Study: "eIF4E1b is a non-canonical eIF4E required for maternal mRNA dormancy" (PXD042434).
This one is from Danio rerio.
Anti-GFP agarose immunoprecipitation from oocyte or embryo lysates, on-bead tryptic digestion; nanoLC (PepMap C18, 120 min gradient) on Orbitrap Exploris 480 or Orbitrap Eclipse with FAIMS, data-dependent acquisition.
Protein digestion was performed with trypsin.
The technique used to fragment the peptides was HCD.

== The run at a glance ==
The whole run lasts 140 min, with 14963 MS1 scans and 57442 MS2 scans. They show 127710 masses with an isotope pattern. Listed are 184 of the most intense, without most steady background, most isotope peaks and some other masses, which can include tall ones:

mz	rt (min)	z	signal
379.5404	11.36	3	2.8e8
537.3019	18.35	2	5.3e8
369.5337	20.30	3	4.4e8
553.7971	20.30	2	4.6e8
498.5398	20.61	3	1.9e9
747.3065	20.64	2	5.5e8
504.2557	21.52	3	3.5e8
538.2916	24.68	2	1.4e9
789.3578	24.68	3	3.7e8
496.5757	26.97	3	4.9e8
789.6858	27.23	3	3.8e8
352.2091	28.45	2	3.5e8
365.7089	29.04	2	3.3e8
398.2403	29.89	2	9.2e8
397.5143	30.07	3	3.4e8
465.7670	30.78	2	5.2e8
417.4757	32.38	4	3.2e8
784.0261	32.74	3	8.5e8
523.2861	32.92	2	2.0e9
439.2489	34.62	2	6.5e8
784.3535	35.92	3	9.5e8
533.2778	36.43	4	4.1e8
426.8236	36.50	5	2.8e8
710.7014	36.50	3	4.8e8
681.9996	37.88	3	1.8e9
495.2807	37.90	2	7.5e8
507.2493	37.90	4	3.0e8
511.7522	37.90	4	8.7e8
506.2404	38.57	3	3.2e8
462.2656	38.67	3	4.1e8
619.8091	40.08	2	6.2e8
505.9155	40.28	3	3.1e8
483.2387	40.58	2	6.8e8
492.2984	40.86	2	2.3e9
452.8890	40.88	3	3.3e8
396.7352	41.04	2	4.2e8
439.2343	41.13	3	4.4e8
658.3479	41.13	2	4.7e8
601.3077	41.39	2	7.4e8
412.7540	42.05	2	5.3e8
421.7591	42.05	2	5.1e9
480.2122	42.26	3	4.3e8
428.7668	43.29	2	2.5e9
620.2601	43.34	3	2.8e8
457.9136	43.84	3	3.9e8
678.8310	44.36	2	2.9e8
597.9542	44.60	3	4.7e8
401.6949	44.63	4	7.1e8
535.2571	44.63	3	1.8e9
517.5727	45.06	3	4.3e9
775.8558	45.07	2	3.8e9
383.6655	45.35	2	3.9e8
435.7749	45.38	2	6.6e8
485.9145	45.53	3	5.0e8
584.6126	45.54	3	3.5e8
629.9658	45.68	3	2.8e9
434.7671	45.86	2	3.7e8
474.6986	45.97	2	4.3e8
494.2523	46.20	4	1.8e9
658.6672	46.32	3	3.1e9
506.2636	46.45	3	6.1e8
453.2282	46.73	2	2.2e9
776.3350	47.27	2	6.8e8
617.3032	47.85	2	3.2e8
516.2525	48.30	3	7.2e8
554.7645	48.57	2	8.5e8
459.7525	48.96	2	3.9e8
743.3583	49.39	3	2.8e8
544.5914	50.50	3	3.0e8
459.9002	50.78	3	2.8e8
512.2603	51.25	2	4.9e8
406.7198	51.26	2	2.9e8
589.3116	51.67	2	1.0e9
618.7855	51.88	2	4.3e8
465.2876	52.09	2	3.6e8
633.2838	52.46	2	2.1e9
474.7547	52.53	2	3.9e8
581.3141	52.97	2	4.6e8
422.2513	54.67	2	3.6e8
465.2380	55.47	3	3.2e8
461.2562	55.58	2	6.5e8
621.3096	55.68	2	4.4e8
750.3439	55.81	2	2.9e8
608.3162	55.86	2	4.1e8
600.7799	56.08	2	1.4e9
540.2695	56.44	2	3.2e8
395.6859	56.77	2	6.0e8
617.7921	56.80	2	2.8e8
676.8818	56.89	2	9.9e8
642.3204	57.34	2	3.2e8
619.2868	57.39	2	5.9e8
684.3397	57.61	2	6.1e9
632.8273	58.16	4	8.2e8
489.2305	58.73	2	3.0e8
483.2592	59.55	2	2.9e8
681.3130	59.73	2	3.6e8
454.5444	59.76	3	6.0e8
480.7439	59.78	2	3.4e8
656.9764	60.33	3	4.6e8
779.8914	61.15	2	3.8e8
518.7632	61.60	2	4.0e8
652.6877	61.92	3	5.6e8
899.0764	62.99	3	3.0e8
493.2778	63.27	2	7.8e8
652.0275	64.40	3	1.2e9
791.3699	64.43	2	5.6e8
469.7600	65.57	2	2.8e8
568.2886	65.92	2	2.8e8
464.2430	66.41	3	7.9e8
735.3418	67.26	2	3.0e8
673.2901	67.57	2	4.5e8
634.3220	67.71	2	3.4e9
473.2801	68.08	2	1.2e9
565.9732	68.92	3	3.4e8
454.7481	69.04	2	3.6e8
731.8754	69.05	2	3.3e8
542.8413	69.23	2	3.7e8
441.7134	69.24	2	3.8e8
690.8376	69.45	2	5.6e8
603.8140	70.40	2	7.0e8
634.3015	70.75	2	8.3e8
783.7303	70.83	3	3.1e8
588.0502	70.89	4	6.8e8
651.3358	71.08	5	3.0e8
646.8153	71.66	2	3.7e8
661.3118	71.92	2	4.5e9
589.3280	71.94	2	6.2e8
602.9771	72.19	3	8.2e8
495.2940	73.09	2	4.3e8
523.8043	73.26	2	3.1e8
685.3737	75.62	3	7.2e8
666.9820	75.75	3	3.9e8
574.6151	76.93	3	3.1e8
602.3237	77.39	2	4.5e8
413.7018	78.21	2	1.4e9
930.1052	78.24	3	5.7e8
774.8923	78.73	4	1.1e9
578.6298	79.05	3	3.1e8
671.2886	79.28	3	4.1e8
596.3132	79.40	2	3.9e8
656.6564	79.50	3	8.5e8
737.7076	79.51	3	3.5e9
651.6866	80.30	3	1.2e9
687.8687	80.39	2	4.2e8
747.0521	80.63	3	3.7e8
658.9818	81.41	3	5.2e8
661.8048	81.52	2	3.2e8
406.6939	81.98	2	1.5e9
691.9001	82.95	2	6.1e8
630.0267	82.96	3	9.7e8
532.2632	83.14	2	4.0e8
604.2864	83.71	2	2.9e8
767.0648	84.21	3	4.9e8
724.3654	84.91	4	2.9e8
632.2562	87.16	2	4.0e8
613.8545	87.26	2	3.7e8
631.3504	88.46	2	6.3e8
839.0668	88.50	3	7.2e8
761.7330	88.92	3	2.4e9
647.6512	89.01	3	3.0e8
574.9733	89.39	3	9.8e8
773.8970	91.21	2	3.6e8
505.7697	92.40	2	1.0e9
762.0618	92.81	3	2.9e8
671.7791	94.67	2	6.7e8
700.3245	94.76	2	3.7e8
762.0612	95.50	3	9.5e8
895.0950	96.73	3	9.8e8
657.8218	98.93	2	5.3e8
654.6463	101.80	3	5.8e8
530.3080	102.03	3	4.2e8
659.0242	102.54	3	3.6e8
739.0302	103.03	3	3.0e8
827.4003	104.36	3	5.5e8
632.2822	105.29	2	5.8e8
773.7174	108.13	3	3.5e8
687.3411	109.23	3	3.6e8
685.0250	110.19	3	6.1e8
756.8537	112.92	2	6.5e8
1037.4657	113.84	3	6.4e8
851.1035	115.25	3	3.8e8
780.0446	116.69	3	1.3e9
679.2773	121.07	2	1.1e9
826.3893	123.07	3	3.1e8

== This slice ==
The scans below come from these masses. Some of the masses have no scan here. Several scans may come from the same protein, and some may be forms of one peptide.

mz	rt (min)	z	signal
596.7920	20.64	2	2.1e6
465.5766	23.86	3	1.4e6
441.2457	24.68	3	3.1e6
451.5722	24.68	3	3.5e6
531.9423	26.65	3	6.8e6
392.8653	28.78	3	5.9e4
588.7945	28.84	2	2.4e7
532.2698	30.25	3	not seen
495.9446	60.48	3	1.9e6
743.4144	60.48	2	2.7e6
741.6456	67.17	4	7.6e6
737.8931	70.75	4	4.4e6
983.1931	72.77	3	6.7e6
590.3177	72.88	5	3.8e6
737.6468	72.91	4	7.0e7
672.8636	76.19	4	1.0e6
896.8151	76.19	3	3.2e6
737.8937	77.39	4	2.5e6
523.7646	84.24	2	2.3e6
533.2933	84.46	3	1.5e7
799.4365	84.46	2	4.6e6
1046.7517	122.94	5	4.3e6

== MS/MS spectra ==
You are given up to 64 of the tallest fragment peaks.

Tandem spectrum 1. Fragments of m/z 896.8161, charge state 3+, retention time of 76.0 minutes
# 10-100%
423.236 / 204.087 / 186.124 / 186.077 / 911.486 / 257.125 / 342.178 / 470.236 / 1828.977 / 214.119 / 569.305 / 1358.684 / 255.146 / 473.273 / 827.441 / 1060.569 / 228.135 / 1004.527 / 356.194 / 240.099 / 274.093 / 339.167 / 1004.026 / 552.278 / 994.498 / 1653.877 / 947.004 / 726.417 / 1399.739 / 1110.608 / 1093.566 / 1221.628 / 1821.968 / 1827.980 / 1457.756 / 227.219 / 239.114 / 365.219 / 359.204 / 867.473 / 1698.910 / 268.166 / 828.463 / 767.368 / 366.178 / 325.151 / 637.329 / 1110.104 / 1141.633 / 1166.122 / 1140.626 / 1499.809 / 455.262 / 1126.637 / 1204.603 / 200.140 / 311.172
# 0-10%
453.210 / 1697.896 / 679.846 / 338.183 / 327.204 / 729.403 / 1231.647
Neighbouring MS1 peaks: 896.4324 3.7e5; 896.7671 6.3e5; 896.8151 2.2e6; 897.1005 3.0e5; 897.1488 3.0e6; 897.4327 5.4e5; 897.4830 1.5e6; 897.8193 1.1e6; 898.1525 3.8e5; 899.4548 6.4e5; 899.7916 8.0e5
Peptide: NVQQVINAPAPVVHQVVQNTEPAVH
Confidence in the match: confident
Source protein: Polyadenylate-binding protein 1-like isoform X1 (pabpc1l, A0AC58G6B4)
Fragment annotation:
  186.124 a2+
  200.140 int VQ-CO
  214.119 b2+
  228.135 int VQ
  255.146 y2+
  257.125 int QQ
  268.166 int APV
  325.151 b3-NH3+
  327.204 int VIN
  342.178 b3+
  356.194 int VQQ
  365.219 int PAPV
  423.236 y4+
  453.210 b4-NH3+
  455.262 int VQQV
  470.236 b4+
  552.278 y5+
  569.305 b5+
  679.846 y12++
  767.368 y7+
  827.441 y15++
  867.473 b8+
  911.486 y17++
  947.004 y18++
  994.498 y9+
  1004.026 y19++
  1004.527 y19++ 13C
  1060.569 y20++
  1093.566 y10+
  1110.104 y21++
  1110.608 y21++ 13C
  1204.603 y11-NH3+
  1221.628 y11+
  1358.684 y12+
  1457.756 y13+
  1653.877 y15+
  1821.968 y17+

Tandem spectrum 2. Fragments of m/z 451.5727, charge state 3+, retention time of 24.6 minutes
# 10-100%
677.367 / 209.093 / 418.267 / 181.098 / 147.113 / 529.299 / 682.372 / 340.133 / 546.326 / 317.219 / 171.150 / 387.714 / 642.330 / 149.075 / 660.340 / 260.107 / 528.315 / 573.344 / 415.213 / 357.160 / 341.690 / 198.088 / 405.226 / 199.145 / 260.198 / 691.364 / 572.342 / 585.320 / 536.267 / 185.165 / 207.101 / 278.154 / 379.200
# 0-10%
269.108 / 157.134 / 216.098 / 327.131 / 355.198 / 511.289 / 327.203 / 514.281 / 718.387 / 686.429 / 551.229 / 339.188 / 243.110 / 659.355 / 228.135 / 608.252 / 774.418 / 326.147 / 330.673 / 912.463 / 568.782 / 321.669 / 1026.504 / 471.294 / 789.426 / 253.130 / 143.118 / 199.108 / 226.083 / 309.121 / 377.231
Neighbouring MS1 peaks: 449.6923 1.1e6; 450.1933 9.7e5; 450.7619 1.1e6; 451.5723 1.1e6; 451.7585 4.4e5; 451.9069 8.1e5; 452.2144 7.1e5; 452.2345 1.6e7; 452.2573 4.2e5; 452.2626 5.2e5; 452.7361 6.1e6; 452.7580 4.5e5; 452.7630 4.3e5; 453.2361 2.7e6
Peptide: VVQNTEPAVHMK
Confidence in the match: confident
Source protein: Polyadenylate-binding protein 1-like isoform X1 (pabpc1l, A0AC58G6B4)
Fragment annotation:
  147.113 y1+
  171.150 a2+
  199.145 b2+
  278.154 y2+
  327.203 b3+
  341.690 y6++
  405.226 int PAVH
  415.213 y3+
  514.281 y4+
  536.267 int PAVHM
  568.782 y10-H2O++
  585.320 y5+
  682.372 y6+
  912.463 y8+
  1026.504 y9+

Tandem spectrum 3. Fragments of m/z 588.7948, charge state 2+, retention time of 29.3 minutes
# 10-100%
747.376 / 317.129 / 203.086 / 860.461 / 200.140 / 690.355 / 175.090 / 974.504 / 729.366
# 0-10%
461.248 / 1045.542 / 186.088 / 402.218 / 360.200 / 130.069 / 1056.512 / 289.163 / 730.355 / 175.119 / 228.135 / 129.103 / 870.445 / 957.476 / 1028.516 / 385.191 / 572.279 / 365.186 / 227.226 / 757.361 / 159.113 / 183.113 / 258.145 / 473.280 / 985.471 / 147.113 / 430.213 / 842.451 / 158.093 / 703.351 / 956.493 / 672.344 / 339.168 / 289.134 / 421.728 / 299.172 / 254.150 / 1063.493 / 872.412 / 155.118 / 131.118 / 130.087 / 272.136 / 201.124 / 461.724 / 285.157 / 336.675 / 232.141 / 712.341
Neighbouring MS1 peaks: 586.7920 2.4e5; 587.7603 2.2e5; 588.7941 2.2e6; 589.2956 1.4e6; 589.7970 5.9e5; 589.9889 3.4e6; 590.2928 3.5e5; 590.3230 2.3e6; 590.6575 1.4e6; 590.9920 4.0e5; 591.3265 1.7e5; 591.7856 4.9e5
Peptide: MANIGTQTAGGR
Confidence in the match: confident
Source protein: Polyadenylate-binding protein 1-like isoform X1 (pabpc1l, A0AC58G6B4)
Fragment annotation:
  158.093 y1-NH3+
  175.090 a2+
  175.119 y1+
  186.088 int AN
  200.140 int NI-CO
  203.086 b2+
  228.135 int NI
  232.141 y2+
  272.136 y3-NH3+
  285.157 int NIG
  289.134 a3+
  289.163 y3+
  299.172 int ANI
  317.129 b3+
  336.675 y7-H2O++
  360.200 y4+
  365.186 y8-H2O++
  402.218 a4+
  421.728 y9-H2O++
  430.213 b4+
  461.248 y5+
  572.279 y6-NH3+
  672.344 y7-H2O+
  690.355 y7+
  729.366 y8-H2O+
  730.355 y8-NH3+
  747.376 y8+
  842.451 y9-H2O+
  860.461 y9+
  956.493 y10-H2O+
  957.476 y10-NH3+
  974.504 y10+
  1028.516 y11-NH3+
  1045.542 y11+

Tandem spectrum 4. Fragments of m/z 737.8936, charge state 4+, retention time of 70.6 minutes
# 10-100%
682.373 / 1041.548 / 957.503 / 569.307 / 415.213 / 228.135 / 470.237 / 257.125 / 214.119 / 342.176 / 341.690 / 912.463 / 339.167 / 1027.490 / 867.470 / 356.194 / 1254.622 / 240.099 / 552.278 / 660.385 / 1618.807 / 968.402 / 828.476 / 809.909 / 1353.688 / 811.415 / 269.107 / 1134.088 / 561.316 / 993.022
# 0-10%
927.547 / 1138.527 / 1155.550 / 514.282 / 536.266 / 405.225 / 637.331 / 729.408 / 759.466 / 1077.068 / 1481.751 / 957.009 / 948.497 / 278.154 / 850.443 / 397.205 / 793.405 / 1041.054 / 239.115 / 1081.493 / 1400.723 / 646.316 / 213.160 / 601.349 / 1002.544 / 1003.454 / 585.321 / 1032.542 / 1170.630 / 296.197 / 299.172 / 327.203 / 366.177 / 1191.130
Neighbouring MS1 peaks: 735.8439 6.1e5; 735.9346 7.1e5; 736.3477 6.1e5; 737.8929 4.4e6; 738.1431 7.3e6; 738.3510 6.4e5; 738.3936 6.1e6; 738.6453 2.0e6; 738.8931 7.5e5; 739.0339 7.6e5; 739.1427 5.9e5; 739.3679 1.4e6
Against scan 1, the neutral mass is about 260.12 Da heavier. Shared peaks include that scan's b2+, b3+, b4+, b5+ and b8+. Shifted by that mass: scan 1's y7+ to 1027.490 (y9+ here), y9+ to 1254.622 (y11+ here), y10+ to 1353.688 (y12+ here), y11+ to 1481.751 (y13+ here), y12+ to 1618.807 (y14+ here).
Peptide: NVQQVINAPAPVVHQVVQN(+0.98)TEPAVHMK
Confidence in the match: confident
Source protein: Polyadenylate-binding protein 1-like isoform X1 (pabpc1l, A0AC58G6B4)
Fragment annotation:
  213.160 int VI
  214.119 b2+
  228.135 int VQ
  257.125 int QQ
  269.107 int HM
  278.154 y2+
  296.197 int PVV
  299.172 int INA
  327.203 int VIN
  341.690 y6++
  342.176 b3+
  356.194 int VQQ
  397.205 y7-H2O++
  405.225 int PAVH
  415.213 y3+
  470.237 b4+
  514.282 y4+
  536.266 int PAVHM
  552.278 b5-NH3+
  561.316 int PVVHQ
  569.307 b5+
  585.321 y5+
  601.349 int PAPVVH
  660.385 int PVVHQV
  682.373 y6+
  793.405 y7-H2O+
  809.909 y14++
  811.415 y7+
  850.443 b8-NH3+
  867.470 b8+
  912.463 y8+
  948.497 y17-H2O++
  957.503 y17++
  993.022 y18++
  1027.490 y9+
  1032.542 y19-H2O++
  1041.548 y19++
  1077.068 y20++
  1134.088 b21++
  1138.527 y10-NH3+
  1155.550 y10+
  1254.622 y11+
  1353.688 y12+
  1481.751 y13+
  1618.807 y14+

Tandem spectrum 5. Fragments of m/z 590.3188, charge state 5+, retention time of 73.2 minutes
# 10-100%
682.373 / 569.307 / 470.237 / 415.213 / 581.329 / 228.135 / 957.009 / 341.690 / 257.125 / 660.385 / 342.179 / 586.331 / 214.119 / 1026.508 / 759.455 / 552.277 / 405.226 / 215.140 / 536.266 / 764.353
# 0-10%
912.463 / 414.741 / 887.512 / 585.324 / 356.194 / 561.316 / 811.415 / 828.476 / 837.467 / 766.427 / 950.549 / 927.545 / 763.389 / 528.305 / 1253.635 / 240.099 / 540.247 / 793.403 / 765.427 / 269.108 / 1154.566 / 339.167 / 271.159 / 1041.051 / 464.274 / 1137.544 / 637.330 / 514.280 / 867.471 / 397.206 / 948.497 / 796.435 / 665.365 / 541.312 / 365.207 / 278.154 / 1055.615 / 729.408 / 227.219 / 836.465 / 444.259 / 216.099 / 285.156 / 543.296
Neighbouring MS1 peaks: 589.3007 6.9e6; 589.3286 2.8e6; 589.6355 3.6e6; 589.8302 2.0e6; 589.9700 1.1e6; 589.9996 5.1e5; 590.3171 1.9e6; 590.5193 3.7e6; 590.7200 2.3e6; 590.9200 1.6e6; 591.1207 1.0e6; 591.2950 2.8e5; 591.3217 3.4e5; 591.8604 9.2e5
Relative to scan 4, the neutral mass is about 0.99 Da lighter. Shared peaks include that scan's y2+, y3+, y4+, y5+, y6+, y6++, y7+ and y8+. Moved by the same mass, divided by the ion's charge: scan 4's y9+ to 1026.508, y10+ to 1154.566, y11+ to 1253.635, y17++ to 957.009, y19++ to 1041.051.
Peptide: NVQQVINAPAPVVHQVVQNTEPAVHMK
Confidence in the match: confident
Source protein: Polyadenylate-binding protein 1-like isoform X1 (pabpc1l, A0AC58G6B4)
Fragment annotation:
  214.119 b2+
  216.099 int NT
  228.135 int VQ
  257.125 int QQ
  269.108 int HM
  278.154 y2+
  341.690 y6++
  342.179 b3+
  356.194 int VQQ
  397.206 y7-H2O++
  405.226 int PAVH
  415.213 y3+
  470.237 b4+
  514.280 y4+
  536.266 int PAVHM
  541.312 a5+
  552.277 b5-NH3+
  561.316 int PVVHQ
  569.307 b5+
  585.324 y5+
  660.385 int PVVHQV
  665.365 b6-NH3+
  682.373 y6+
  793.403 y7-H2O+
  796.435 b7+
  811.415 y7+
  867.471 b8+
  912.463 y8+
  948.497 y17-NH3++
  957.009 y17++
  1026.508 y9+
  1041.051 y19++
  1137.544 y10-NH3+
  1154.566 y10+
  1253.635 y11+

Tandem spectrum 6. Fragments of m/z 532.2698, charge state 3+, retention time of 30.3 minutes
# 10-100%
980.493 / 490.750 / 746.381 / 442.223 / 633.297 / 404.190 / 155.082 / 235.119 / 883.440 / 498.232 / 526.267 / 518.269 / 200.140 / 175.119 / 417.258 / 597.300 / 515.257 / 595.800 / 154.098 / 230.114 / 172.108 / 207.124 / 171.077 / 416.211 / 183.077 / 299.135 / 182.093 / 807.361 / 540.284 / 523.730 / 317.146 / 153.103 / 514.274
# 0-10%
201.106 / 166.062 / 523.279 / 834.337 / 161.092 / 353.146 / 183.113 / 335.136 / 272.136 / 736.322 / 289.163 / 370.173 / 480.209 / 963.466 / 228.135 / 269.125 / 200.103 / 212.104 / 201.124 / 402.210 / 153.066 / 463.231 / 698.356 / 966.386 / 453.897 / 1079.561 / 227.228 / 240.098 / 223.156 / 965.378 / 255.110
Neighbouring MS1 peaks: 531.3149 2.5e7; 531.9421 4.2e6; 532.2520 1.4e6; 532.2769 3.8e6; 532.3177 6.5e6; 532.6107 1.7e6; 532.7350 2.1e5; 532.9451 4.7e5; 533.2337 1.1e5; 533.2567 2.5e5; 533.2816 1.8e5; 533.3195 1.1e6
Peptide: QASTQVPHIN(+0.98)NTQR
Confidence in the match: probable
Also possible: QASTQVPHINNTQ(+0.98)R [unlikely]
Same sequence; the site is what is uncertain.
Source protein: Polyadenylate-binding protein 1-like isoform X1 (pabpc1l, A0AC58G6B4)
Fragment annotation (best match):
  172.108 a2+
  175.119 y1+
  182.093 b2-H2O+
  183.077 b2-NH3+
  200.103 b2+
  200.140 int QV-CO
  207.124 int PH-CO
  212.104 int TQ-H2O
  228.135 int QV
  230.114 int TQ
  235.119 int PH
  269.125 b3-H2O+
  299.135 int STQ-H2O
  317.146 int STQ
  370.173 b4-H2O+
  416.211 b8-H2O++
  442.223 y7++
  463.231 int PHIN(+0.98)
  490.750 y8++
  498.232 b5-H2O+
  518.269 y4+
  526.267 precursor-H2O+++
  540.284 y9++
  595.800 y10-NH3++
  597.300 b6-H2O+
  633.297 y5+
  698.356 y12++
  746.381 y6+
  883.440 y7+
  963.466 y8-NH3+
  980.493 y8+
  1079.561 y9+

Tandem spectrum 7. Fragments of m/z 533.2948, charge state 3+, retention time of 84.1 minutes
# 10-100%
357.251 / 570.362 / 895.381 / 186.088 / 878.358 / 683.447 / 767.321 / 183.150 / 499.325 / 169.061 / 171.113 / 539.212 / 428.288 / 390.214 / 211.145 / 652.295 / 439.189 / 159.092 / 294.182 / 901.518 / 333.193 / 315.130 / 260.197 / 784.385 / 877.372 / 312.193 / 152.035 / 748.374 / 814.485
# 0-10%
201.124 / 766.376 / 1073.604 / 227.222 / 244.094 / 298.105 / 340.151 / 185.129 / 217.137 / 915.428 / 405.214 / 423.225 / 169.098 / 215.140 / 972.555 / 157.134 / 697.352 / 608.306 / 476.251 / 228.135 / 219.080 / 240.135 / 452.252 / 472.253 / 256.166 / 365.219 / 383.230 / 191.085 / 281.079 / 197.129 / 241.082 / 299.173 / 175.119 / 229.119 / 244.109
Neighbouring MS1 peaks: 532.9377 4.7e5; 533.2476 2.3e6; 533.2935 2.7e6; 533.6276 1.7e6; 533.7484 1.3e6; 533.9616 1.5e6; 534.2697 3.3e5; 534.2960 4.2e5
Peptide: GQEPLTASMLAAAPLK
Confidence in the match: confident
Source protein: Polyadenylate-binding protein 1-like isoform X1 (pabpc1l, A0AC58G6B4)
Fragment annotation:
  157.134 int LA-CO
  169.061 b2-NH3+
  169.098 int AP
  183.150 int PL-CO
  185.129 int LA
  186.088 b2+
  191.085 int SM-CO
  197.129 int LT-H2O
  211.145 int PL
  215.140 int LT
  219.080 int SM
  240.135 int AAP
  256.166 int LAA
  260.197 y2+
  294.182 int PLT-H2O
  298.105 b3-NH3+
  312.193 int PLT
  315.130 b3+
  357.251 y3+
  383.230 int PLTA
  428.288 y4+
  499.325 y5+
  570.362 y6+
  608.306 b6-H2O+
  683.447 y7+
  697.352 b7+
  766.376 b8-H2O+
  784.385 b8+
  814.485 y8+
  901.518 y9+
  915.428 b9+
  972.555 y10+
  1073.604 y11+

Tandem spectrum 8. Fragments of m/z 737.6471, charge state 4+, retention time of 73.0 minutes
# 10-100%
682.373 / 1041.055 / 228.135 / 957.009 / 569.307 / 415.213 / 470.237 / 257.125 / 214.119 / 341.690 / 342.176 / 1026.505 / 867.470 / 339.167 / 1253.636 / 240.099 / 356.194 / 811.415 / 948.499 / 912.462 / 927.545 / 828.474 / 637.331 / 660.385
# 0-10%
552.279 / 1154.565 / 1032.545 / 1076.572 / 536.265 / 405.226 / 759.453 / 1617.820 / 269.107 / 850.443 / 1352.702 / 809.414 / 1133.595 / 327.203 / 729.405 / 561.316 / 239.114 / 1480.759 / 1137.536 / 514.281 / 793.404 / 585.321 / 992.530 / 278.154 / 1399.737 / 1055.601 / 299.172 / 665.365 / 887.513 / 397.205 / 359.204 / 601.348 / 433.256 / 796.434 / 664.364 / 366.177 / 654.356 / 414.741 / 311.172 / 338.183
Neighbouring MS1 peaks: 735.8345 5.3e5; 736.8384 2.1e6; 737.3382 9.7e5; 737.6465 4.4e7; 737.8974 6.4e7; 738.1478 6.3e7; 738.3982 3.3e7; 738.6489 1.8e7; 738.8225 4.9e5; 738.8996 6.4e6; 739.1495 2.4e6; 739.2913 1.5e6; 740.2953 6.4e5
The same neutral mass as scan 5, at another charge and at about the same time. The peaks in common include scan 5's y6++, y7+, y8+, y9+, y10+, y11+, y17++ and y19++.
Peptide: NVQQVINAPAPVVHQVVQNTEPAVHMK
Confidence in the match: confident
Source protein: Polyadenylate-binding protein 1-like isoform X1 (pabpc1l, A0AC58G6B4)
Fragment annotation:
  214.119 b2+
  228.135 int VQ
  257.125 int QQ
  269.107 int HM
  278.154 y2+
  299.172 int INA
  327.203 int VIN
  341.690 y6++
  342.176 b3+
  356.194 int VQQ
  397.205 y7-H2O++
  405.226 int PAVH
  415.213 y3+
  433.256 int PVVH
  470.237 b4+
  514.281 y4+
  536.265 int PAVHM
  552.279 b5-NH3+
  561.316 int PVVHQ
  569.307 b5+
  585.321 y5+
  601.348 int PAPVVH
  660.385 int PVVHQV
  665.365 b6-NH3+
  682.373 y6+
  793.404 y7-H2O+
  796.434 b7+
  809.414 y14++
  811.415 y7+
  850.443 b8-NH3+
  867.470 b8+
  912.462 y8+
  948.499 y17-NH3++
  957.009 y17++
  992.530 y18++
  1026.505 y9+
  1032.545 y19-NH3++
  1041.055 y19++
  1076.572 y20++
  1133.595 b21++
  1137.536 y10-NH3+
  1154.565 y10+
  1253.636 y11+
  1352.702 y12+
  1480.759 y13+
  1617.820 y14+

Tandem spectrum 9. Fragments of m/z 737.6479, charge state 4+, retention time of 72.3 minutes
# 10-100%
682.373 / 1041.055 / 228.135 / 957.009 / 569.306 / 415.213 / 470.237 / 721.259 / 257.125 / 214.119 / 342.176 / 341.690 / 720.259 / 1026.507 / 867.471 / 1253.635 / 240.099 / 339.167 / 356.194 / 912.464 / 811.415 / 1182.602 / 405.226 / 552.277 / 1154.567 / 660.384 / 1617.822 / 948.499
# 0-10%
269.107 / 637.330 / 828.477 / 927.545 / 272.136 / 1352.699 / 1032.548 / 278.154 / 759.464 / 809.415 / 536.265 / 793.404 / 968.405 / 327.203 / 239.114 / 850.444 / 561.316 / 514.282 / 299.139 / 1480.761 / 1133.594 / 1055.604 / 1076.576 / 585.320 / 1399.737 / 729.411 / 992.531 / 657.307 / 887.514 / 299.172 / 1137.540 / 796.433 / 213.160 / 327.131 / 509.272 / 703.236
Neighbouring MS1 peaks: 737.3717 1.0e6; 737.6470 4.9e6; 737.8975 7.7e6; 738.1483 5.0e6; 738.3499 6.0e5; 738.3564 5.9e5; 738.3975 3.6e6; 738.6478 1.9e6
The same precursor as scan 8. Shared peaks include that scan's y12+, y13+, y14+, y14++, y17++, y18++, y19++ and y20++.
Peptide: NVQQVINAPAPVVHQVVQNTEPAVHMK
Confidence in the match: confident
Source protein: Polyadenylate-binding protein 1-like isoform X1 (pabpc1l, A0AC58G6B4)
Fragment annotation:
  213.160 int VI
  214.119 b2+
  228.135 int VQ
  257.125 int QQ
  269.107 int HM
  278.154 y2+
  299.172 int INA
  327.203 int VIN
  341.690 y6++
  342.176 b3+
  356.194 int VQQ
  405.226 int PAVH
  415.213 y3+
  470.237 b4+
  514.282 y4+
  536.265 int PAVHM
  552.277 b5-NH3+
  561.316 int PVVHQ
  569.306 b5+
  585.320 y5+
  660.384 int PVVHQV
  682.373 y6+
  793.404 y7-H2O+
  796.433 b7+
  809.415 y14++
  811.415 y7+
  850.444 b8-NH3+
  867.471 b8+
  912.464 y8+
  948.499 y17-NH3++
  957.009 y17++
  992.531 y18++
  1026.507 y9+
  1032.548 y19-NH3++
  1041.055 y19++
  1076.576 y20++
  1133.594 b21++
  1137.540 y10-NH3+
  1154.567 y10+
  1253.635 y11+
  1352.699 y12+
  1480.761 y13+
  1617.822 y14+

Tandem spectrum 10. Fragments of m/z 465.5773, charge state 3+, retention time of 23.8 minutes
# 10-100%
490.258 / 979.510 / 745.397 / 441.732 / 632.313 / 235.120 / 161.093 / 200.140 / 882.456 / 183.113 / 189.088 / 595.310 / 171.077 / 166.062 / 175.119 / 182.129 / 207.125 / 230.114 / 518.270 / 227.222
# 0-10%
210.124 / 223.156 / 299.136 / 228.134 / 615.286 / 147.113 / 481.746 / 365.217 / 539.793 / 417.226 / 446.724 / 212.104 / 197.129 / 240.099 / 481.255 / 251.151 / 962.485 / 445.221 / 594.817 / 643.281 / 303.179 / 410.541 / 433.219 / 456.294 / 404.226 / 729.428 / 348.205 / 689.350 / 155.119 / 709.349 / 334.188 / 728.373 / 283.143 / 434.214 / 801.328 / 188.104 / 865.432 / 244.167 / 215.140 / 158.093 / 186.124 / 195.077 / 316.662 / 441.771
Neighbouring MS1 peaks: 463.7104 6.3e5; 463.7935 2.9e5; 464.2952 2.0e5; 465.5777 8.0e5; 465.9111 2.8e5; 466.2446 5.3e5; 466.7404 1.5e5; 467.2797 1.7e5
Peptide: STQVPHINNTQR
Confidence in the match: confident
Source protein: Polyadenylate-binding protein 1-like isoform X1 (pabpc1l, A0AC58G6B4)
Fragment annotation:
  158.093 y1-NH3+
  161.093 a2+
  171.077 b2-H2O+
  175.119 y1+
  189.088 b2+
  197.129 int VP
  200.140 int QV-CO
  207.125 int PH-CO
  212.104 int TQ-H2O
  223.156 int HI-CO
  228.134 int QV
  230.114 int TQ
  235.120 int PH
  251.151 int HI
  299.136 b3-H2O+
  303.179 y2+
  316.662 y5++
  334.188 int VPH
  348.205 int PHI
  404.226 y3+
  433.219 y7-NH3++
  441.732 y7++
  481.255 y8-H2O++
  481.746 y8-NH3++
  490.258 y8++
  518.270 y4+
  539.793 y9++
  594.817 y10-H2O++
  595.310 y10-NH3++
  615.286 y5-NH3+
  632.313 y5+
  728.373 y6-NH3+
  745.397 y6+
  865.432 y7-NH3+
  882.456 y7+
  962.485 y8-NH3+
  979.510 y8+

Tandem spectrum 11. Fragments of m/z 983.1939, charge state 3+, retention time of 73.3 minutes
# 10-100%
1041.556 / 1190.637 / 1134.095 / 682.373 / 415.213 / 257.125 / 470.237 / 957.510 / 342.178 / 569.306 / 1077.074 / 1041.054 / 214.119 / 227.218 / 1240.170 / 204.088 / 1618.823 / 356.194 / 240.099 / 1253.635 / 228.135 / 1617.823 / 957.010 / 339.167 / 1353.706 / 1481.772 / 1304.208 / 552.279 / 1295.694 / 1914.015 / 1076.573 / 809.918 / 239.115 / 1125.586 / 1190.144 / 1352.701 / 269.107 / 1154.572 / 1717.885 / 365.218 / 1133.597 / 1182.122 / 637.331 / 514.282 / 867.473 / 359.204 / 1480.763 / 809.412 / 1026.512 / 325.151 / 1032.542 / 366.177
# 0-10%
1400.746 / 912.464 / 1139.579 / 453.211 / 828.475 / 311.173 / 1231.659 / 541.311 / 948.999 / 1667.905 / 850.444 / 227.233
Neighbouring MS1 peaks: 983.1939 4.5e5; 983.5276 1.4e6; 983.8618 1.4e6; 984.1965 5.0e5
The same neutral mass as scan 8, at another charge and at about the same time. Shared peaks include scan 8's y11+, y12+, y13+, y14+, y14++, y17++, y19++ and y20++.
Peptide: NVQQVINAPAPVVHQVVQNTEPAVHMK
Confidence in the match: confident
Source protein: Polyadenylate-binding protein 1-like isoform X1 (pabpc1l, A0AC58G6B4)
Fragment annotation:
  214.119 b2+
  228.135 int VQ
  257.125 int QQ
  269.107 int HM
  325.151 b3-NH3+
  342.178 b3+
  356.194 int VQQ
  365.218 int PAPV
  415.213 y3+
  453.211 b4-NH3+
  470.237 b4+
  514.282 y4+
  541.311 a5+
  552.279 b5-NH3+
  569.306 b5+
  682.373 y6+
  809.412 y14++
  809.918 y14++ 13C
  850.444 b8-NH3+
  867.473 b8+
  912.464 y8+
  957.010 y17++
  1026.512 y9+
  1032.542 y19-NH3++
  1041.054 y19++
  1076.573 y20++
  1077.074 y20++ 13C
  1133.597 b21++
  1154.572 y10+
  1182.122 b22++
  1190.144 y22++
  1253.635 y11+
  1352.701 y12+
  1353.706 y12+ 13C
  1480.763 y13+
  1481.772 y13+ 13C
  1617.823 y14+
  1618.823 y14+ 13C

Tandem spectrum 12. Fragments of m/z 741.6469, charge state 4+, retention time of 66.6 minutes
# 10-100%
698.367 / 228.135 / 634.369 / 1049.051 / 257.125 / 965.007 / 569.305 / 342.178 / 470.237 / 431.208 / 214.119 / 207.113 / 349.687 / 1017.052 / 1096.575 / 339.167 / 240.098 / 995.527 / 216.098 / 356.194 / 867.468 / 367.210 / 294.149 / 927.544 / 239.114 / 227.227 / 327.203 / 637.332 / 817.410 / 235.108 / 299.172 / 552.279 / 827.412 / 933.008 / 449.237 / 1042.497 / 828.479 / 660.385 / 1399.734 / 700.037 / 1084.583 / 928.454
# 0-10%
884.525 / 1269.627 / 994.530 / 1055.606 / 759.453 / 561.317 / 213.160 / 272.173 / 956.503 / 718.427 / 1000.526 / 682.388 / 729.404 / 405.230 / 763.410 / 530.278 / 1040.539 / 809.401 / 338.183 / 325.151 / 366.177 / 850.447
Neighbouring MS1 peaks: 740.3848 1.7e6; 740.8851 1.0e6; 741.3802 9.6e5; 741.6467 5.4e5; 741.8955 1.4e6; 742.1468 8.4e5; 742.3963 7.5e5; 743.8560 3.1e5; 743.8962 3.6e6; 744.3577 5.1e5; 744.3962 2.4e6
Against scan 9, the neutral mass is about 16.00 Da heavier. The peaks in common include that scan's b2+, b3+, b4+, b5+ and b8+. Moved by the same mass, divided by the ion's charge: scan 9's y2+ to 294.149, y3+ to 431.208, y4+ to 530.278, y6+ to 698.367, y6++ to 349.687.
Peptide: NVQQVINAPAPVVHQVVQNTEPAVHM(+15.99)K
Confidence in the match: confident
Source protein: Polyadenylate-binding protein 1-like isoform X1 (pabpc1l, A0AC58G6B4)
Fragment annotation:
  213.160 int VI
  214.119 b2+
  216.098 int NT
  228.135 int VQ
  257.125 int QQ
  294.149 y2+
  299.172 int INA
  325.151 b3-NH3+
  327.203 int VIN
  342.178 b3+
  349.687 y6++
  356.194 int VQQ
  367.210 y3-CH4SO+
  431.208 y3+
  470.237 b4+
  530.278 y4+
  552.279 b5-NH3+
  561.317 int PVVHQ
  569.305 b5+
  634.369 y6-CH4SO+
  660.385 int PVVHQV
  682.388 b6+
  698.367 y6+
  763.410 y7-CH4SO+
  809.401 y7-H2O+
  817.410 y14++
  827.412 y7+
  850.447 b8-NH3+
  867.468 b8+
  928.454 y8+
  933.008 y17-CH4SO++
  965.007 y17++
  1000.526 y18++
  1017.052 y19-CH4SO++
  1040.539 y19-NH3++
  1042.497 y9+
  1049.051 y19++
  1269.627 y11+

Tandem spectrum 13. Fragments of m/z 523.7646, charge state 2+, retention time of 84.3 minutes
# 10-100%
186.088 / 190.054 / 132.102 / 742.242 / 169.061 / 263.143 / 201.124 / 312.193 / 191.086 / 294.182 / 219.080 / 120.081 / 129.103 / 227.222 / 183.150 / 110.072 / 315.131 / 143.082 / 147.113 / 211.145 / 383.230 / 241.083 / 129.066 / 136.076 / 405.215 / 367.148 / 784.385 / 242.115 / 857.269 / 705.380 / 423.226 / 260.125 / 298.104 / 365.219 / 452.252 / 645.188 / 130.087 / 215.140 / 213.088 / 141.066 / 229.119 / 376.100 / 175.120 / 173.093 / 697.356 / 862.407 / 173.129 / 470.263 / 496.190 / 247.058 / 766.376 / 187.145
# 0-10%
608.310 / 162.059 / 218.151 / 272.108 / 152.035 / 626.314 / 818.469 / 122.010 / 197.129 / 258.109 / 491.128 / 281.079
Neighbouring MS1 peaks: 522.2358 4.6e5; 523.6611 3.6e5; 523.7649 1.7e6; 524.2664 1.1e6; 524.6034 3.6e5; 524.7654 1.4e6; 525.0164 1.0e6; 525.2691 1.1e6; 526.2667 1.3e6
Relative to scan 7, the neutral mass is about 551.35 Da lighter. Recurring here: scan 7's b2+, b3+, b7+ and b8+. Shifted by that mass: scan 7's y7+ to 132.102 (y1+ here), y8+ to 263.143 (y2+ here).
Peptide: GQEPLTASML
Confidence in the match: confident
Source protein: Polyadenylate-binding protein 1-like isoform X1 (pabpc1l, A0AC58G6B4)
Fragment annotation:
  132.102 y1+
  169.061 b2-NH3+
  186.088 b2+
  242.115 int TAS-H2O
  260.125 int TAS
  263.143 y2+
  294.182 int PLT-H2O
  298.104 b3-NH3+
  312.193 int PLT
  315.131 b3+
  383.230 int PLTA
  470.263 int PLTAS
  608.310 b6-H2O+
  626.314 b6+
  697.356 b7+
  766.376 b8-H2O+
  784.385 b8+

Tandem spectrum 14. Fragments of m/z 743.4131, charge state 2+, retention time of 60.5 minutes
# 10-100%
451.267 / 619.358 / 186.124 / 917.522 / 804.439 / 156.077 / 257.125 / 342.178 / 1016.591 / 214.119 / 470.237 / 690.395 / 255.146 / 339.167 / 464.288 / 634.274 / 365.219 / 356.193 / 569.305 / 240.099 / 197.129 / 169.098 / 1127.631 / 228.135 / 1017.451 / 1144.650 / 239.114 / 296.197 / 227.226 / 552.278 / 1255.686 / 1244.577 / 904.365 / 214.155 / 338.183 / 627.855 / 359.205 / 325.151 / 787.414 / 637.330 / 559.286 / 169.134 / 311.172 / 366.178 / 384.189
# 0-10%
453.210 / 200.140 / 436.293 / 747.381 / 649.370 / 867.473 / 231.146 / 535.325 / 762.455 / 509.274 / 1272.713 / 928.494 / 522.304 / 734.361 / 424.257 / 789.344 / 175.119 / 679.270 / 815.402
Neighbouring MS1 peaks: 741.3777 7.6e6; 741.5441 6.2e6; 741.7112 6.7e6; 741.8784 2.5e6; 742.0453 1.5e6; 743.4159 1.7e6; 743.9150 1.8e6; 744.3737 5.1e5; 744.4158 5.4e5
Against scan 1, the neutral mass is about 1202.61 Da lighter. The peaks in common include scan 1's b2+, b3+, b4+, b5+, b8+ and y2+. Shifted by that mass: that scan's y15+ to 451.267 (y4+ here), y17+ to 619.358 (y6+ here).
Peptide: NVQQVINAPAPVVH
Confidence in the match: confident
Source protein: Polyadenylate-binding protein 1-like isoform X1 (pabpc1l, A0AC58G6B4)
Fragment annotation:
  156.077 y1+
  169.098 int AP
  169.134 int PV-CO
  186.124 a2+
  197.129 int PV
  200.140 int VQ-CO
  214.119 b2+
  228.135 int VQ
  255.146 y2+
  257.125 int QQ
  296.197 int PVV
  325.151 b3-NH3+
  342.178 b3+
  356.193 int VQQ
  365.219 int PAPV
  451.267 y4+
  453.210 b4-NH3+
  464.288 int PAPVV
  470.237 b4+
  522.304 y5+
  552.278 b5-NH3+
  569.305 b5+
  619.358 y6+
  690.395 y7+
  787.414 y8-NH3+
  804.439 y8+
  867.473 b8+
  917.522 y9+
  1016.591 y10+
  1127.631 y11-NH3+
  1144.650 y11+
  1255.686 y12-NH3+
  1272.713 y12+

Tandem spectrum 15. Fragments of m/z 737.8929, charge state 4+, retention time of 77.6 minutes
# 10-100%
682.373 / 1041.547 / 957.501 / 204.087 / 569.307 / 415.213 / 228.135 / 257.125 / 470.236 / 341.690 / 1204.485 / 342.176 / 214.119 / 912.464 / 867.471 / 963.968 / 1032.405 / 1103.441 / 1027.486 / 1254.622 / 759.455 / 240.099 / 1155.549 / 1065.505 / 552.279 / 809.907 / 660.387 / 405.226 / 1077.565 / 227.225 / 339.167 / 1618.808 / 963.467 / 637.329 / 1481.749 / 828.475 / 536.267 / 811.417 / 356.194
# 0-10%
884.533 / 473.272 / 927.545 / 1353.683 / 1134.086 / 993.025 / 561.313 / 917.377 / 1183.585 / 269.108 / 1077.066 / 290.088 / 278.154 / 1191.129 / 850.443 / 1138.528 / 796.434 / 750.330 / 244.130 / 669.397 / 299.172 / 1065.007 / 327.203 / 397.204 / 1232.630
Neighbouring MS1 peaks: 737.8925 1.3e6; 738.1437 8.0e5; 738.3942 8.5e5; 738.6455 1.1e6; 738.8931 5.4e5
Same precursor as scan 4, but 7 min later. Recurring here: scan 4's y12+, y13+, y14+, y14++, y17++, y18++, y19++ and y20++.
Peptide: NVQQVINAPAPVVHQVVQN(+0.98)TEPAVHMK
Confidence in the match: confident
Source protein: Polyadenylate-binding protein 1-like isoform X1 (pabpc1l, A0AC58G6B4)
Fragment annotation:
  214.119 b2+
  228.135 int VQ
  257.125 int QQ
  269.108 int HM
  278.154 y2+
  299.172 int INA
  327.203 int VIN
  341.690 y6++
  342.176 b3+
  356.194 int VQQ
  397.204 y7-H2O++
  405.226 int PAVH
  415.213 y3+
  470.236 b4+
  536.267 int PAVHM
  552.279 b5-NH3+
  561.313 int PVVHQ
  569.307 b5+
  660.387 int PVVHQV
  682.373 y6+
  796.434 b7+
  809.907 y14++
  811.417 y7+
  850.443 b8-NH3+
  867.471 b8+
  912.464 y8+
  957.501 y17++
  993.025 y18++
  1027.486 y9+
  1041.547 y19++
  1077.066 y20++
  1077.565 y20++ 13C
  1134.086 b21++
  1138.528 y10-NH3+
  1155.549 y10+
  1254.622 y11+
  1353.683 y12+
  1481.749 y13+
  1618.808 y14+

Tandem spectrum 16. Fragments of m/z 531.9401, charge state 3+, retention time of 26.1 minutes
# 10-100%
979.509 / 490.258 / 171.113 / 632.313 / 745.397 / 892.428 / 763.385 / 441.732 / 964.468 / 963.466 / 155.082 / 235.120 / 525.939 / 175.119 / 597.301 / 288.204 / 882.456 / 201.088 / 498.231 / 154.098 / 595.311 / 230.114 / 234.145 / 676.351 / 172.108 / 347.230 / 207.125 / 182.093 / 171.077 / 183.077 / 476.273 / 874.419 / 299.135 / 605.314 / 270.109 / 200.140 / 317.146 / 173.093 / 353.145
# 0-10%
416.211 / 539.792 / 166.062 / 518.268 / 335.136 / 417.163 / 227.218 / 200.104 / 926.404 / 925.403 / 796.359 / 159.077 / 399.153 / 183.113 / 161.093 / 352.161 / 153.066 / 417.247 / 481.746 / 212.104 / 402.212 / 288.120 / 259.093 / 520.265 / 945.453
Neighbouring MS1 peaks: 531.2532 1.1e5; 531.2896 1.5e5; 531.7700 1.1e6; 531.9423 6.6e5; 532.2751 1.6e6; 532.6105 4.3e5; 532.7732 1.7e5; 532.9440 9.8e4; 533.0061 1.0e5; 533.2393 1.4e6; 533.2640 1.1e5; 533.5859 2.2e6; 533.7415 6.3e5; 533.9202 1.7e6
Relative to scan 6, this peptide measures about 0.99 Da lighter. Recurring here: that scan's b2+, y1+ and y4+. Moved by the same mass, divided by the ion's charge: that scan's y5+ to 632.313, y6+ to 745.397, y7+ to 882.456, y7++ to 441.732, y8+ to 979.509.
Peptide: QASTQVPHINNTQR
Confidence in the match: confident
Source protein: Polyadenylate-binding protein 1-like isoform X1 (pabpc1l, A0AC58G6B4)
Fragment annotation:
  159.077 int AS
  172.108 a2+
  175.119 y1+
  182.093 b2-H2O+
  183.077 b2-NH3+
  200.104 b2+
  207.125 int PH-CO
  212.104 int TQ-H2O
  230.114 int TQ
  235.120 int PH
  270.109 b3-NH3+
  299.135 int STQ-H2O
  317.146 int STQ
  416.211 b8-H2O++
  441.732 y7++
  481.746 y8-NH3++
  490.258 y8++
  498.231 b5-H2O+
  518.268 y4+
  525.939 precursor-H2O+++
  539.792 y9++
  595.311 y10-NH3++
  597.301 b6-H2O+
  632.313 y5+
  745.397 y6+
  882.456 y7+
  979.509 y8+
Probably mixed in: VAESAEELSK [z=2] - b2+ 171.113, y2+ 234.145, y3+ 347.230, y4+ 476.273, y5+ 605.314, y6+ 676.351, y7+ 763.385, y8+ 892.428, y9+ 963.466

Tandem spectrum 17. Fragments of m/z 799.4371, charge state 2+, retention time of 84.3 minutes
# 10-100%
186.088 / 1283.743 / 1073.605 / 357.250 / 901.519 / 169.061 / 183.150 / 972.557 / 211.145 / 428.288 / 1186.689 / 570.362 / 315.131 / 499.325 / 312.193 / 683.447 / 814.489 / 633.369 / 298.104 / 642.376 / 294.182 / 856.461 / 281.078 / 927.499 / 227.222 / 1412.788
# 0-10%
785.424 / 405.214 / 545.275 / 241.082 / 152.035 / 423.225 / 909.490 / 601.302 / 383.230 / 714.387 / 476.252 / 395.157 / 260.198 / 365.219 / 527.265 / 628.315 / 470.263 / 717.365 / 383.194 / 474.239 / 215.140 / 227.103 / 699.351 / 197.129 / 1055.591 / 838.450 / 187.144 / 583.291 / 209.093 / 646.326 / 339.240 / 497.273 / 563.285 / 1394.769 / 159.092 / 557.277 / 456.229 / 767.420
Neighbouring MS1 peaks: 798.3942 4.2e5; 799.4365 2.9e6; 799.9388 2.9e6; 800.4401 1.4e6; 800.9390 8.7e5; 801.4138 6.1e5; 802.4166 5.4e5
Same neutral mass as scan 7, at another charge and at about the same time. Recurring here: that scan's y4+, y5+, y6+, y7+, y8+, y9+, y10+ and y11+.
Peptide: GQEPLTASMLAAAPLK
Confidence in the match: confident
Source protein: Polyadenylate-binding protein 1-like isoform X1 (pabpc1l, A0AC58G6B4)
Fragment annotation:
  169.061 b2-NH3+
  183.150 int PL-CO
  186.088 b2+
  187.144 int LT-CO
  197.129 int LT-H2O
  209.093 int EP-H2O
  211.145 int PL
  215.140 int LT
  227.103 int EP
  260.198 y2+
  294.182 int PLT-H2O
  298.104 b3-NH3+
  312.193 int PLT
  315.131 b3+
  339.240 y3-H2O+
  357.250 y3+
  383.230 int PLTA
  395.157 b4-NH3+
  428.288 y4+
  470.263 int PLTAS
  499.325 y5+
  570.362 y6+
  601.302 int PLTASM
  633.369 y13-H2O++
  642.376 y13++
  683.447 y7+
  814.489 y8+
  901.519 y9+
  972.557 y10+
  1055.591 y11-H2O+
  1073.605 y11+
  1186.689 y12+
  1283.743 y13+
  1394.769 y14-H2O+
  1412.788 y14+

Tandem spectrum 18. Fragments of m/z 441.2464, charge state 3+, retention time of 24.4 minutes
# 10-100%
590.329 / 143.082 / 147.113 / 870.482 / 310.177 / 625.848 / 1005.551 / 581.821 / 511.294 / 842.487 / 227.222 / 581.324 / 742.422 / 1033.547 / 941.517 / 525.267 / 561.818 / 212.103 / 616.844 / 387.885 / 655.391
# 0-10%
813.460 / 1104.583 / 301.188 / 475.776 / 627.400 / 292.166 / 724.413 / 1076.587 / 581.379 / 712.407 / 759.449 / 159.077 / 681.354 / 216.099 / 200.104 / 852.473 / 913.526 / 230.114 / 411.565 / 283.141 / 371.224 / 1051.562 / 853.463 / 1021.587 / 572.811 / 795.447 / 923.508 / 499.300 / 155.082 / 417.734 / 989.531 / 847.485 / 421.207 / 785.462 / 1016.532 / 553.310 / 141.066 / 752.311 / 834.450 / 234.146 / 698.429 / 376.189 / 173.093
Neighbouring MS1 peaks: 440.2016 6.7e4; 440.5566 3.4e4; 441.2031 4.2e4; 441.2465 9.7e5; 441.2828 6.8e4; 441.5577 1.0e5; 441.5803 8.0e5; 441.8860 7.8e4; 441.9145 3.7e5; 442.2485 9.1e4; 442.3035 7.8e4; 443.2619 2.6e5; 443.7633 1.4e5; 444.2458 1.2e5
Peptide: AAGTAVR(+14.02)GVSQYK
Confidence in the match: probable
Source protein: Polyadenylate-binding protein 1-like isoform X1 (pabpc1l, A0AC58G6B4)
Fragment annotation:
  141.066 int GT-H2O
  143.082 b2+
  147.113 y1+
  155.082 int TA-H2O
  159.077 int GT
  173.093 int TA
  200.104 b3+
  212.103 int AGT-H2O
  216.099 int SQ
  230.114 int AGT
  283.141 b4-H2O+
  292.166 y2-H2O+
  310.177 y2+
  421.207 y3-NH3+
  475.776 y8++
  511.294 y9++
  525.267 y4+
  553.310 y10-NH3++
  561.818 y10++
  581.324 y11-H2O++
  581.821 y11-NH3++
  590.329 y11++
  616.844 y12-H2O++
  625.848 y12++
  681.354 y6+
  834.450 y7-NH3+
  1021.587 y9+

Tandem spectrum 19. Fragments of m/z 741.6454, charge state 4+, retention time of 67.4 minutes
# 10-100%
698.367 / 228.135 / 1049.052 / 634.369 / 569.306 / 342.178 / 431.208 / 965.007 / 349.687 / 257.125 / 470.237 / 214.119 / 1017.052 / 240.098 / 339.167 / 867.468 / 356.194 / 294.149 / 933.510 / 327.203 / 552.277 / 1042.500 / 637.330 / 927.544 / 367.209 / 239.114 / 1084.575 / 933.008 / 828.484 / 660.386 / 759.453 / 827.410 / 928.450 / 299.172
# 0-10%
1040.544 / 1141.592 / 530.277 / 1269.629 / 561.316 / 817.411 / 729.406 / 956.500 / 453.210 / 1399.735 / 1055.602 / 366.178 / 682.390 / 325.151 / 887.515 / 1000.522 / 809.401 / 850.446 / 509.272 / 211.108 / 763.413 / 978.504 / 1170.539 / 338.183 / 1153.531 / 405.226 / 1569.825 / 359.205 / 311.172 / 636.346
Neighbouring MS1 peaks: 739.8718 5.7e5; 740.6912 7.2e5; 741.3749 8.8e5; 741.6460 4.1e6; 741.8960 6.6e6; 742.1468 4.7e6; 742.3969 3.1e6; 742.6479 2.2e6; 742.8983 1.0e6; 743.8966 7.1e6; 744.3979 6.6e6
Same precursor as scan 12. Shared peaks include that scan's y7+, y8+, y9+, y11+, y14++, y17++, y18++ and y19++.
Peptide: NVQQVINAPAPVVHQVVQNTEPAVHM(+15.99)K
Confidence in the match: confident
Source protein: Polyadenylate-binding protein 1-like isoform X1 (pabpc1l, A0AC58G6B4)
Fragment annotation:
  214.119 b2+
  228.135 int VQ
  257.125 int QQ
  294.149 y2+
  299.172 int INA
  325.151 b3-NH3+
  327.203 int VIN
  342.178 b3+
  349.687 y6++
  356.194 int VQQ
  367.209 y3-CH4SO+
  405.226 int PAVH
  431.208 y3+
  453.210 b4-NH3+
  470.237 b4+
  530.277 y4+
  552.277 b5-NH3+
  561.316 int PVVHQ
  569.306 b5+
  634.369 y6-CH4SO+
  660.386 int PVVHQV
  682.390 b6+
  698.367 y6+
  763.413 y7-CH4SO+
  809.401 y7-H2O+
  817.411 y14++
  827.410 y7+
  850.446 b8-NH3+
  867.468 b8+
  928.450 y8+
  933.008 y17-CH4SO++
  933.510 y17-CH4SO++ 13C
  956.500 y17-NH3++
  965.007 y17++
  978.504 y9-CH4SO+
  1000.522 y18++
  1017.052 y19-CH4SO++
  1040.544 y19-NH3++
  1042.500 y9+
  1049.052 y19++
  1084.575 y20++
  1141.592 y21++
  1153.531 y10-NH3+
  1269.629 y11+
  1569.825 y14-CH4SO+

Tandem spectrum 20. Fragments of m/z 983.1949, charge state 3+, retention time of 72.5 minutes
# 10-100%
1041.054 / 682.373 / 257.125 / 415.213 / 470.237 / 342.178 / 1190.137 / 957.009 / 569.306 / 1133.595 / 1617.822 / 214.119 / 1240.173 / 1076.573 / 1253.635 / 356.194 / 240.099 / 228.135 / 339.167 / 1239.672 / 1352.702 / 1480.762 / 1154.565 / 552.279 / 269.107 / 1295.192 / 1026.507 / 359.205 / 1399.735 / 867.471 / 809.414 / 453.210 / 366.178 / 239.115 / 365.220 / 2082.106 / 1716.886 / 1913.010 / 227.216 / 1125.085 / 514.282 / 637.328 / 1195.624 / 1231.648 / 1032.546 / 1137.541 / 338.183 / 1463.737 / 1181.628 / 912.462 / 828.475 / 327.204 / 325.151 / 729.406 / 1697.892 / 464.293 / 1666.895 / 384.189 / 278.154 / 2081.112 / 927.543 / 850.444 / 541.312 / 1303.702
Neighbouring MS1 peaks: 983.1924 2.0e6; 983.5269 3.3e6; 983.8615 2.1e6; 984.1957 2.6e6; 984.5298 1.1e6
The same neutral mass as scan 9, at another charge and at about the same time. Shared peaks include that scan's y11+, y12+, y13+, y14+, y14++, y17++, y19++ and y20++.
Peptide: NVQQVINAPAPVVHQVVQNTEPAVHMK
Confidence in the match: confident
Source protein: Polyadenylate-binding protein 1-like isoform X1 (pabpc1l, A0AC58G6B4)
Fragment annotation:
  214.119 b2+
  228.135 int VQ
  257.125 int QQ
  269.107 int HM
  278.154 y2+
  325.151 b3-NH3+
  327.204 int VIN
  342.178 b3+
  356.194 int VQQ
  365.220 int PAPV
  415.213 y3+
  453.210 b4-NH3+
  470.237 b4+
  514.282 y4+
  541.312 a5+
  552.279 b5-NH3+
  569.306 b5+
  682.373 y6+
  809.414 y14++
  850.444 b8-NH3+
  867.471 b8+
  912.462 y8+
  957.009 y17++
  1026.507 y9+
  1032.546 y19-NH3++
  1041.054 y19++
  1076.573 y20++
  1125.085 b21-NH3++
  1133.595 b21++
  1137.541 y10-NH3+
  1154.565 y10+
  1181.628 y22-NH3++
  1190.137 y22++
  1239.672 y23++
  1240.173 y23++ 13C
  1253.635 y11+
  1295.192 y24-NH3++
  1303.702 y24++
  1352.702 y12+
  1463.737 y13-NH3+
  1480.762 y13+
  1617.822 y14+
  1716.886 y15+
  1913.010 y17+
  2081.112 y19+
  2082.106 y19+ 13C

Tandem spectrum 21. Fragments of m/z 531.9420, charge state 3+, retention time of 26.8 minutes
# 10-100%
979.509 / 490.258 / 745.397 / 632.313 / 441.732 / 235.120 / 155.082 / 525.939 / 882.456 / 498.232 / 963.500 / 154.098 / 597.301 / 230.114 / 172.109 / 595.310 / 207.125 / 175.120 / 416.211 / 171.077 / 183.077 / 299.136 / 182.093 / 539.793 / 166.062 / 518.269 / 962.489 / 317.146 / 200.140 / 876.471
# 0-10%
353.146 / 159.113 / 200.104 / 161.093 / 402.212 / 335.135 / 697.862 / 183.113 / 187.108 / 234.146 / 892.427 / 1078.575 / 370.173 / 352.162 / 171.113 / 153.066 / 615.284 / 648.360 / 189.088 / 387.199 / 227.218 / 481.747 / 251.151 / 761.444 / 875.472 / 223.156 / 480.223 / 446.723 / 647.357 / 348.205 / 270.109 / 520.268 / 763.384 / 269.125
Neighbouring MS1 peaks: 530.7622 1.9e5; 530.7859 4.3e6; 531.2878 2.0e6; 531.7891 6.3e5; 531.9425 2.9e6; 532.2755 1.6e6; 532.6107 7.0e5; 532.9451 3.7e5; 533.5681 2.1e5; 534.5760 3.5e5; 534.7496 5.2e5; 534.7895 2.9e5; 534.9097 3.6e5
The same precursor as scan 16. Shared peaks include scan 16's y4+, y5+, y6+, y7+, y7++, y8+, y8++ and y9++.
Peptide: QASTQVPHINNTQR
Confidence in the match: confident
Source protein: Polyadenylate-binding protein 1-like isoform X1 (pabpc1l, A0AC58G6B4)
Fragment annotation:
  161.093 int ST-CO
  171.077 int ST-H2O
  172.109 a2+
  175.120 y1+
  182.093 b2-H2O+
  183.077 b2-NH3+
  189.088 int ST
  200.104 b2+
  207.125 int PH-CO
  223.156 int HI-CO
  230.114 int TQ
  235.120 int PH
  251.151 int HI
  269.125 b3-H2O+
  270.109 b3-NH3+
  299.136 int STQ-H2O
  317.146 int STQ
  348.205 int PHI
  370.173 b4-H2O+
  387.199 y3-NH3+
  416.211 b8-H2O++
  441.732 y7++
  490.258 y8++
  498.232 b5-H2O+
  518.269 y4+
  525.939 precursor-H2O+++
  539.793 y9++
  595.310 y10-NH3++
  597.301 b6-H2O+
  615.284 y5-NH3+
  632.313 y5+
  697.862 y12++
  745.397 y6+
  882.456 y7+
  979.509 y8+
  1078.575 y9+

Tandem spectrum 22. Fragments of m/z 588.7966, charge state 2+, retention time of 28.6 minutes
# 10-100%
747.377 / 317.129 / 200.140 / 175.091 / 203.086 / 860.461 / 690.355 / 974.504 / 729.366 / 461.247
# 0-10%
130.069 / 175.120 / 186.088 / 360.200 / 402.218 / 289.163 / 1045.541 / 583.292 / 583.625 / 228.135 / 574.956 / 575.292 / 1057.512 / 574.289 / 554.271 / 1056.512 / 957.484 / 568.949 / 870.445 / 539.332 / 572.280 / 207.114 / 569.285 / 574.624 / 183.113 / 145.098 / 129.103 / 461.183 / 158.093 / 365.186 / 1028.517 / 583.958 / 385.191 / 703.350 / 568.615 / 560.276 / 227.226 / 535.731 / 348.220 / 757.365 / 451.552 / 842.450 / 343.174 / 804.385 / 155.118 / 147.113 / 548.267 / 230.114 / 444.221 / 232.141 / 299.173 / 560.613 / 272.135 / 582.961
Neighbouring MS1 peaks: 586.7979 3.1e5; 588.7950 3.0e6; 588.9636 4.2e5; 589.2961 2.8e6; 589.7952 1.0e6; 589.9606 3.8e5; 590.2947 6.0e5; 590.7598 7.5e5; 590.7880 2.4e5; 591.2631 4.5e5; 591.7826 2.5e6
Same precursor as scan 3. Shared peaks include scan 3's y3+, y4+, y5+, y7+, y8+, y9+, y10+ and y11+.
Peptide: MANIGTQTAGGR
Confidence in the match: confident
Source protein: Polyadenylate-binding protein 1-like isoform X1 (pabpc1l, A0AC58G6B4)
Fragment annotation:
  158.093 y1-NH3+
  175.091 a2+
  175.120 y1+
  186.088 int AN
  200.140 int NI-CO
  203.086 b2+
  228.135 int NI
  230.114 int TQ
  232.141 y2+
  272.135 y3-NH3+
  289.163 y3+
  299.173 int ANI
  317.129 b3+
  343.174 y4-NH3+
  360.200 y4+
  365.186 y8-H2O++
  444.221 y5-NH3+
  461.247 y5+
  572.280 y6-NH3+
  690.355 y7+
  729.366 y8-H2O+
  747.377 y8+
  842.450 y9-H2O+
  860.461 y9+
  957.484 y10-NH3+
  974.504 y10+
  1028.517 y11-NH3+
  1045.541 y11+

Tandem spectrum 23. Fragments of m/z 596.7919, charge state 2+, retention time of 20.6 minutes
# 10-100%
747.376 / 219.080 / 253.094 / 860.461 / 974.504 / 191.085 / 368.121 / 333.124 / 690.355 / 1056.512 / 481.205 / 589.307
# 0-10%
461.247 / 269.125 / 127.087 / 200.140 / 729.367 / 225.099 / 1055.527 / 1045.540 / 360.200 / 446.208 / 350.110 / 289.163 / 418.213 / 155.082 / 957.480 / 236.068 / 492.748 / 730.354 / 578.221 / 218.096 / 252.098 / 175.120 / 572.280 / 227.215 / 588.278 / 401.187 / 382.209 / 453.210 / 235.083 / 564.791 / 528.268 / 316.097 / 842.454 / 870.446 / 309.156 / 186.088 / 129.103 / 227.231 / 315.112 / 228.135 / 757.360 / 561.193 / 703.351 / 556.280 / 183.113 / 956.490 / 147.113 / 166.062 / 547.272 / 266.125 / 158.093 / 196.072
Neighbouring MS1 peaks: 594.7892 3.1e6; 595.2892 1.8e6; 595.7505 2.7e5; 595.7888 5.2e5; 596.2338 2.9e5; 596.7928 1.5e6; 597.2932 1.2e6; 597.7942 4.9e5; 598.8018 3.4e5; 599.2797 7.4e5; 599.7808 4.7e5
Against scan 22, this peptide measures about 15.99 Da heavier. Shared peaks include scan 22's y3+, y4+, y5+, y7+, y8+, y9+, y10+ and y11+. Shifted by that mass: that scan's b2+ to 219.080, b3+ to 333.124.
Peptide: M(+15.99)ANIGTQTAGGR
Confidence in the match: confident
Source protein: Polyadenylate-binding protein 1-like isoform X1 (pabpc1l, A0AC58G6B4)
Fragment annotation:
  155.082 b2-CH4SO+
  158.093 y1-NH3+
  175.120 y1+
  186.088 int AN
  191.085 a2+
  200.140 int NI-CO
  219.080 b2+
  228.135 int NI
  269.125 b3-CH4SO+
  289.163 y3+
  315.112 b3-H2O+
  316.097 b3-NH3+
  333.124 b3+
  360.200 y4+
  382.209 b4-CH4SO+
  418.213 a4+
  446.208 b4+
  461.247 y5+
  564.791 precursor-CH4SO++
  572.280 y6-NH3+
  588.278 precursor-NH3++
  589.307 y6+
  690.355 y7+
  729.367 y8-H2O+
  730.354 y8-NH3+
  747.376 y8+
  842.454 y9-H2O+
  860.461 y9+
  956.490 y10-H2O+
  957.480 y10-NH3+
  974.504 y10+
  1045.540 y11+

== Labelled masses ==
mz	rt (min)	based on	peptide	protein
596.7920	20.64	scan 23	M(+15.99)ANIGTQTAGGR	pabpc1l
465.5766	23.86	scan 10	STQVPHINNTQR	pabpc1l
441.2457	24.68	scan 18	AAGTAVR(+14.02)GVSQYK	pabpc1l
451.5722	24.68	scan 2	VVQNTEPAVHMK	pabpc1l
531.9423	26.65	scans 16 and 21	QASTQVPHINNTQR	pabpc1l
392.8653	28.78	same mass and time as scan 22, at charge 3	MANIGTQTAGGR	pabpc1l
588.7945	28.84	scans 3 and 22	MANIGTQTAGGR	pabpc1l
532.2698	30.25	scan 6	QASTQVPHIN(+0.98)NTQR (site uncertain)	pabpc1l
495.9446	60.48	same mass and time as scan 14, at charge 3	NVQQVINAPAPVVH	pabpc1l
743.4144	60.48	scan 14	NVQQVINAPAPVVH	pabpc1l
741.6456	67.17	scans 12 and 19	NVQQVINAPAPVVHQVVQNTEPAVHM(+15.99)K	pabpc1l
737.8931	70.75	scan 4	NVQQVINAPAPVVHQVVQN(+0.98)TEPAVHMK	pabpc1l
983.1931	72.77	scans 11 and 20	NVQQVINAPAPVVHQVVQNTEPAVHMK	pabpc1l
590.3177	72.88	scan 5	NVQQVINAPAPVVHQVVQNTEPAVHMK	pabpc1l
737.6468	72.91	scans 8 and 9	NVQQVINAPAPVVHQVVQNTEPAVHMK	pabpc1l
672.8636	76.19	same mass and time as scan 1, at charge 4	NVQQVINAPAPVVHQVVQNTEPAVH	pabpc1l
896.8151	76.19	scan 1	NVQQVINAPAPVVHQVVQNTEPAVH	pabpc1l
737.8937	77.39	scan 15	NVQQVINAPAPVVHQVVQN(+0.98)TEPAVHMK	pabpc1l
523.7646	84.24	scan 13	GQEPLTASML	pabpc1l
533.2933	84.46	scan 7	GQEPLTASMLAAAPLK	pabpc1l
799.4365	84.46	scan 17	GQEPLTASMLAAAPLK	pabpc1l
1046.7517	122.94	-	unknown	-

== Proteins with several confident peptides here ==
- Scans 1, 2, 3, 4, 5, 6, 7, 8, 9, 10, 11, 12, 13, 14, 15, 16, 17, 18, 19, 20, 21, 22 and 23: 10 peptides of Polyadenylate-binding protein 1-like isoform X1 (pabpc1l, A0AC58G6B4). These scans cover residues 464-502 and 509-551 of its 620 residues.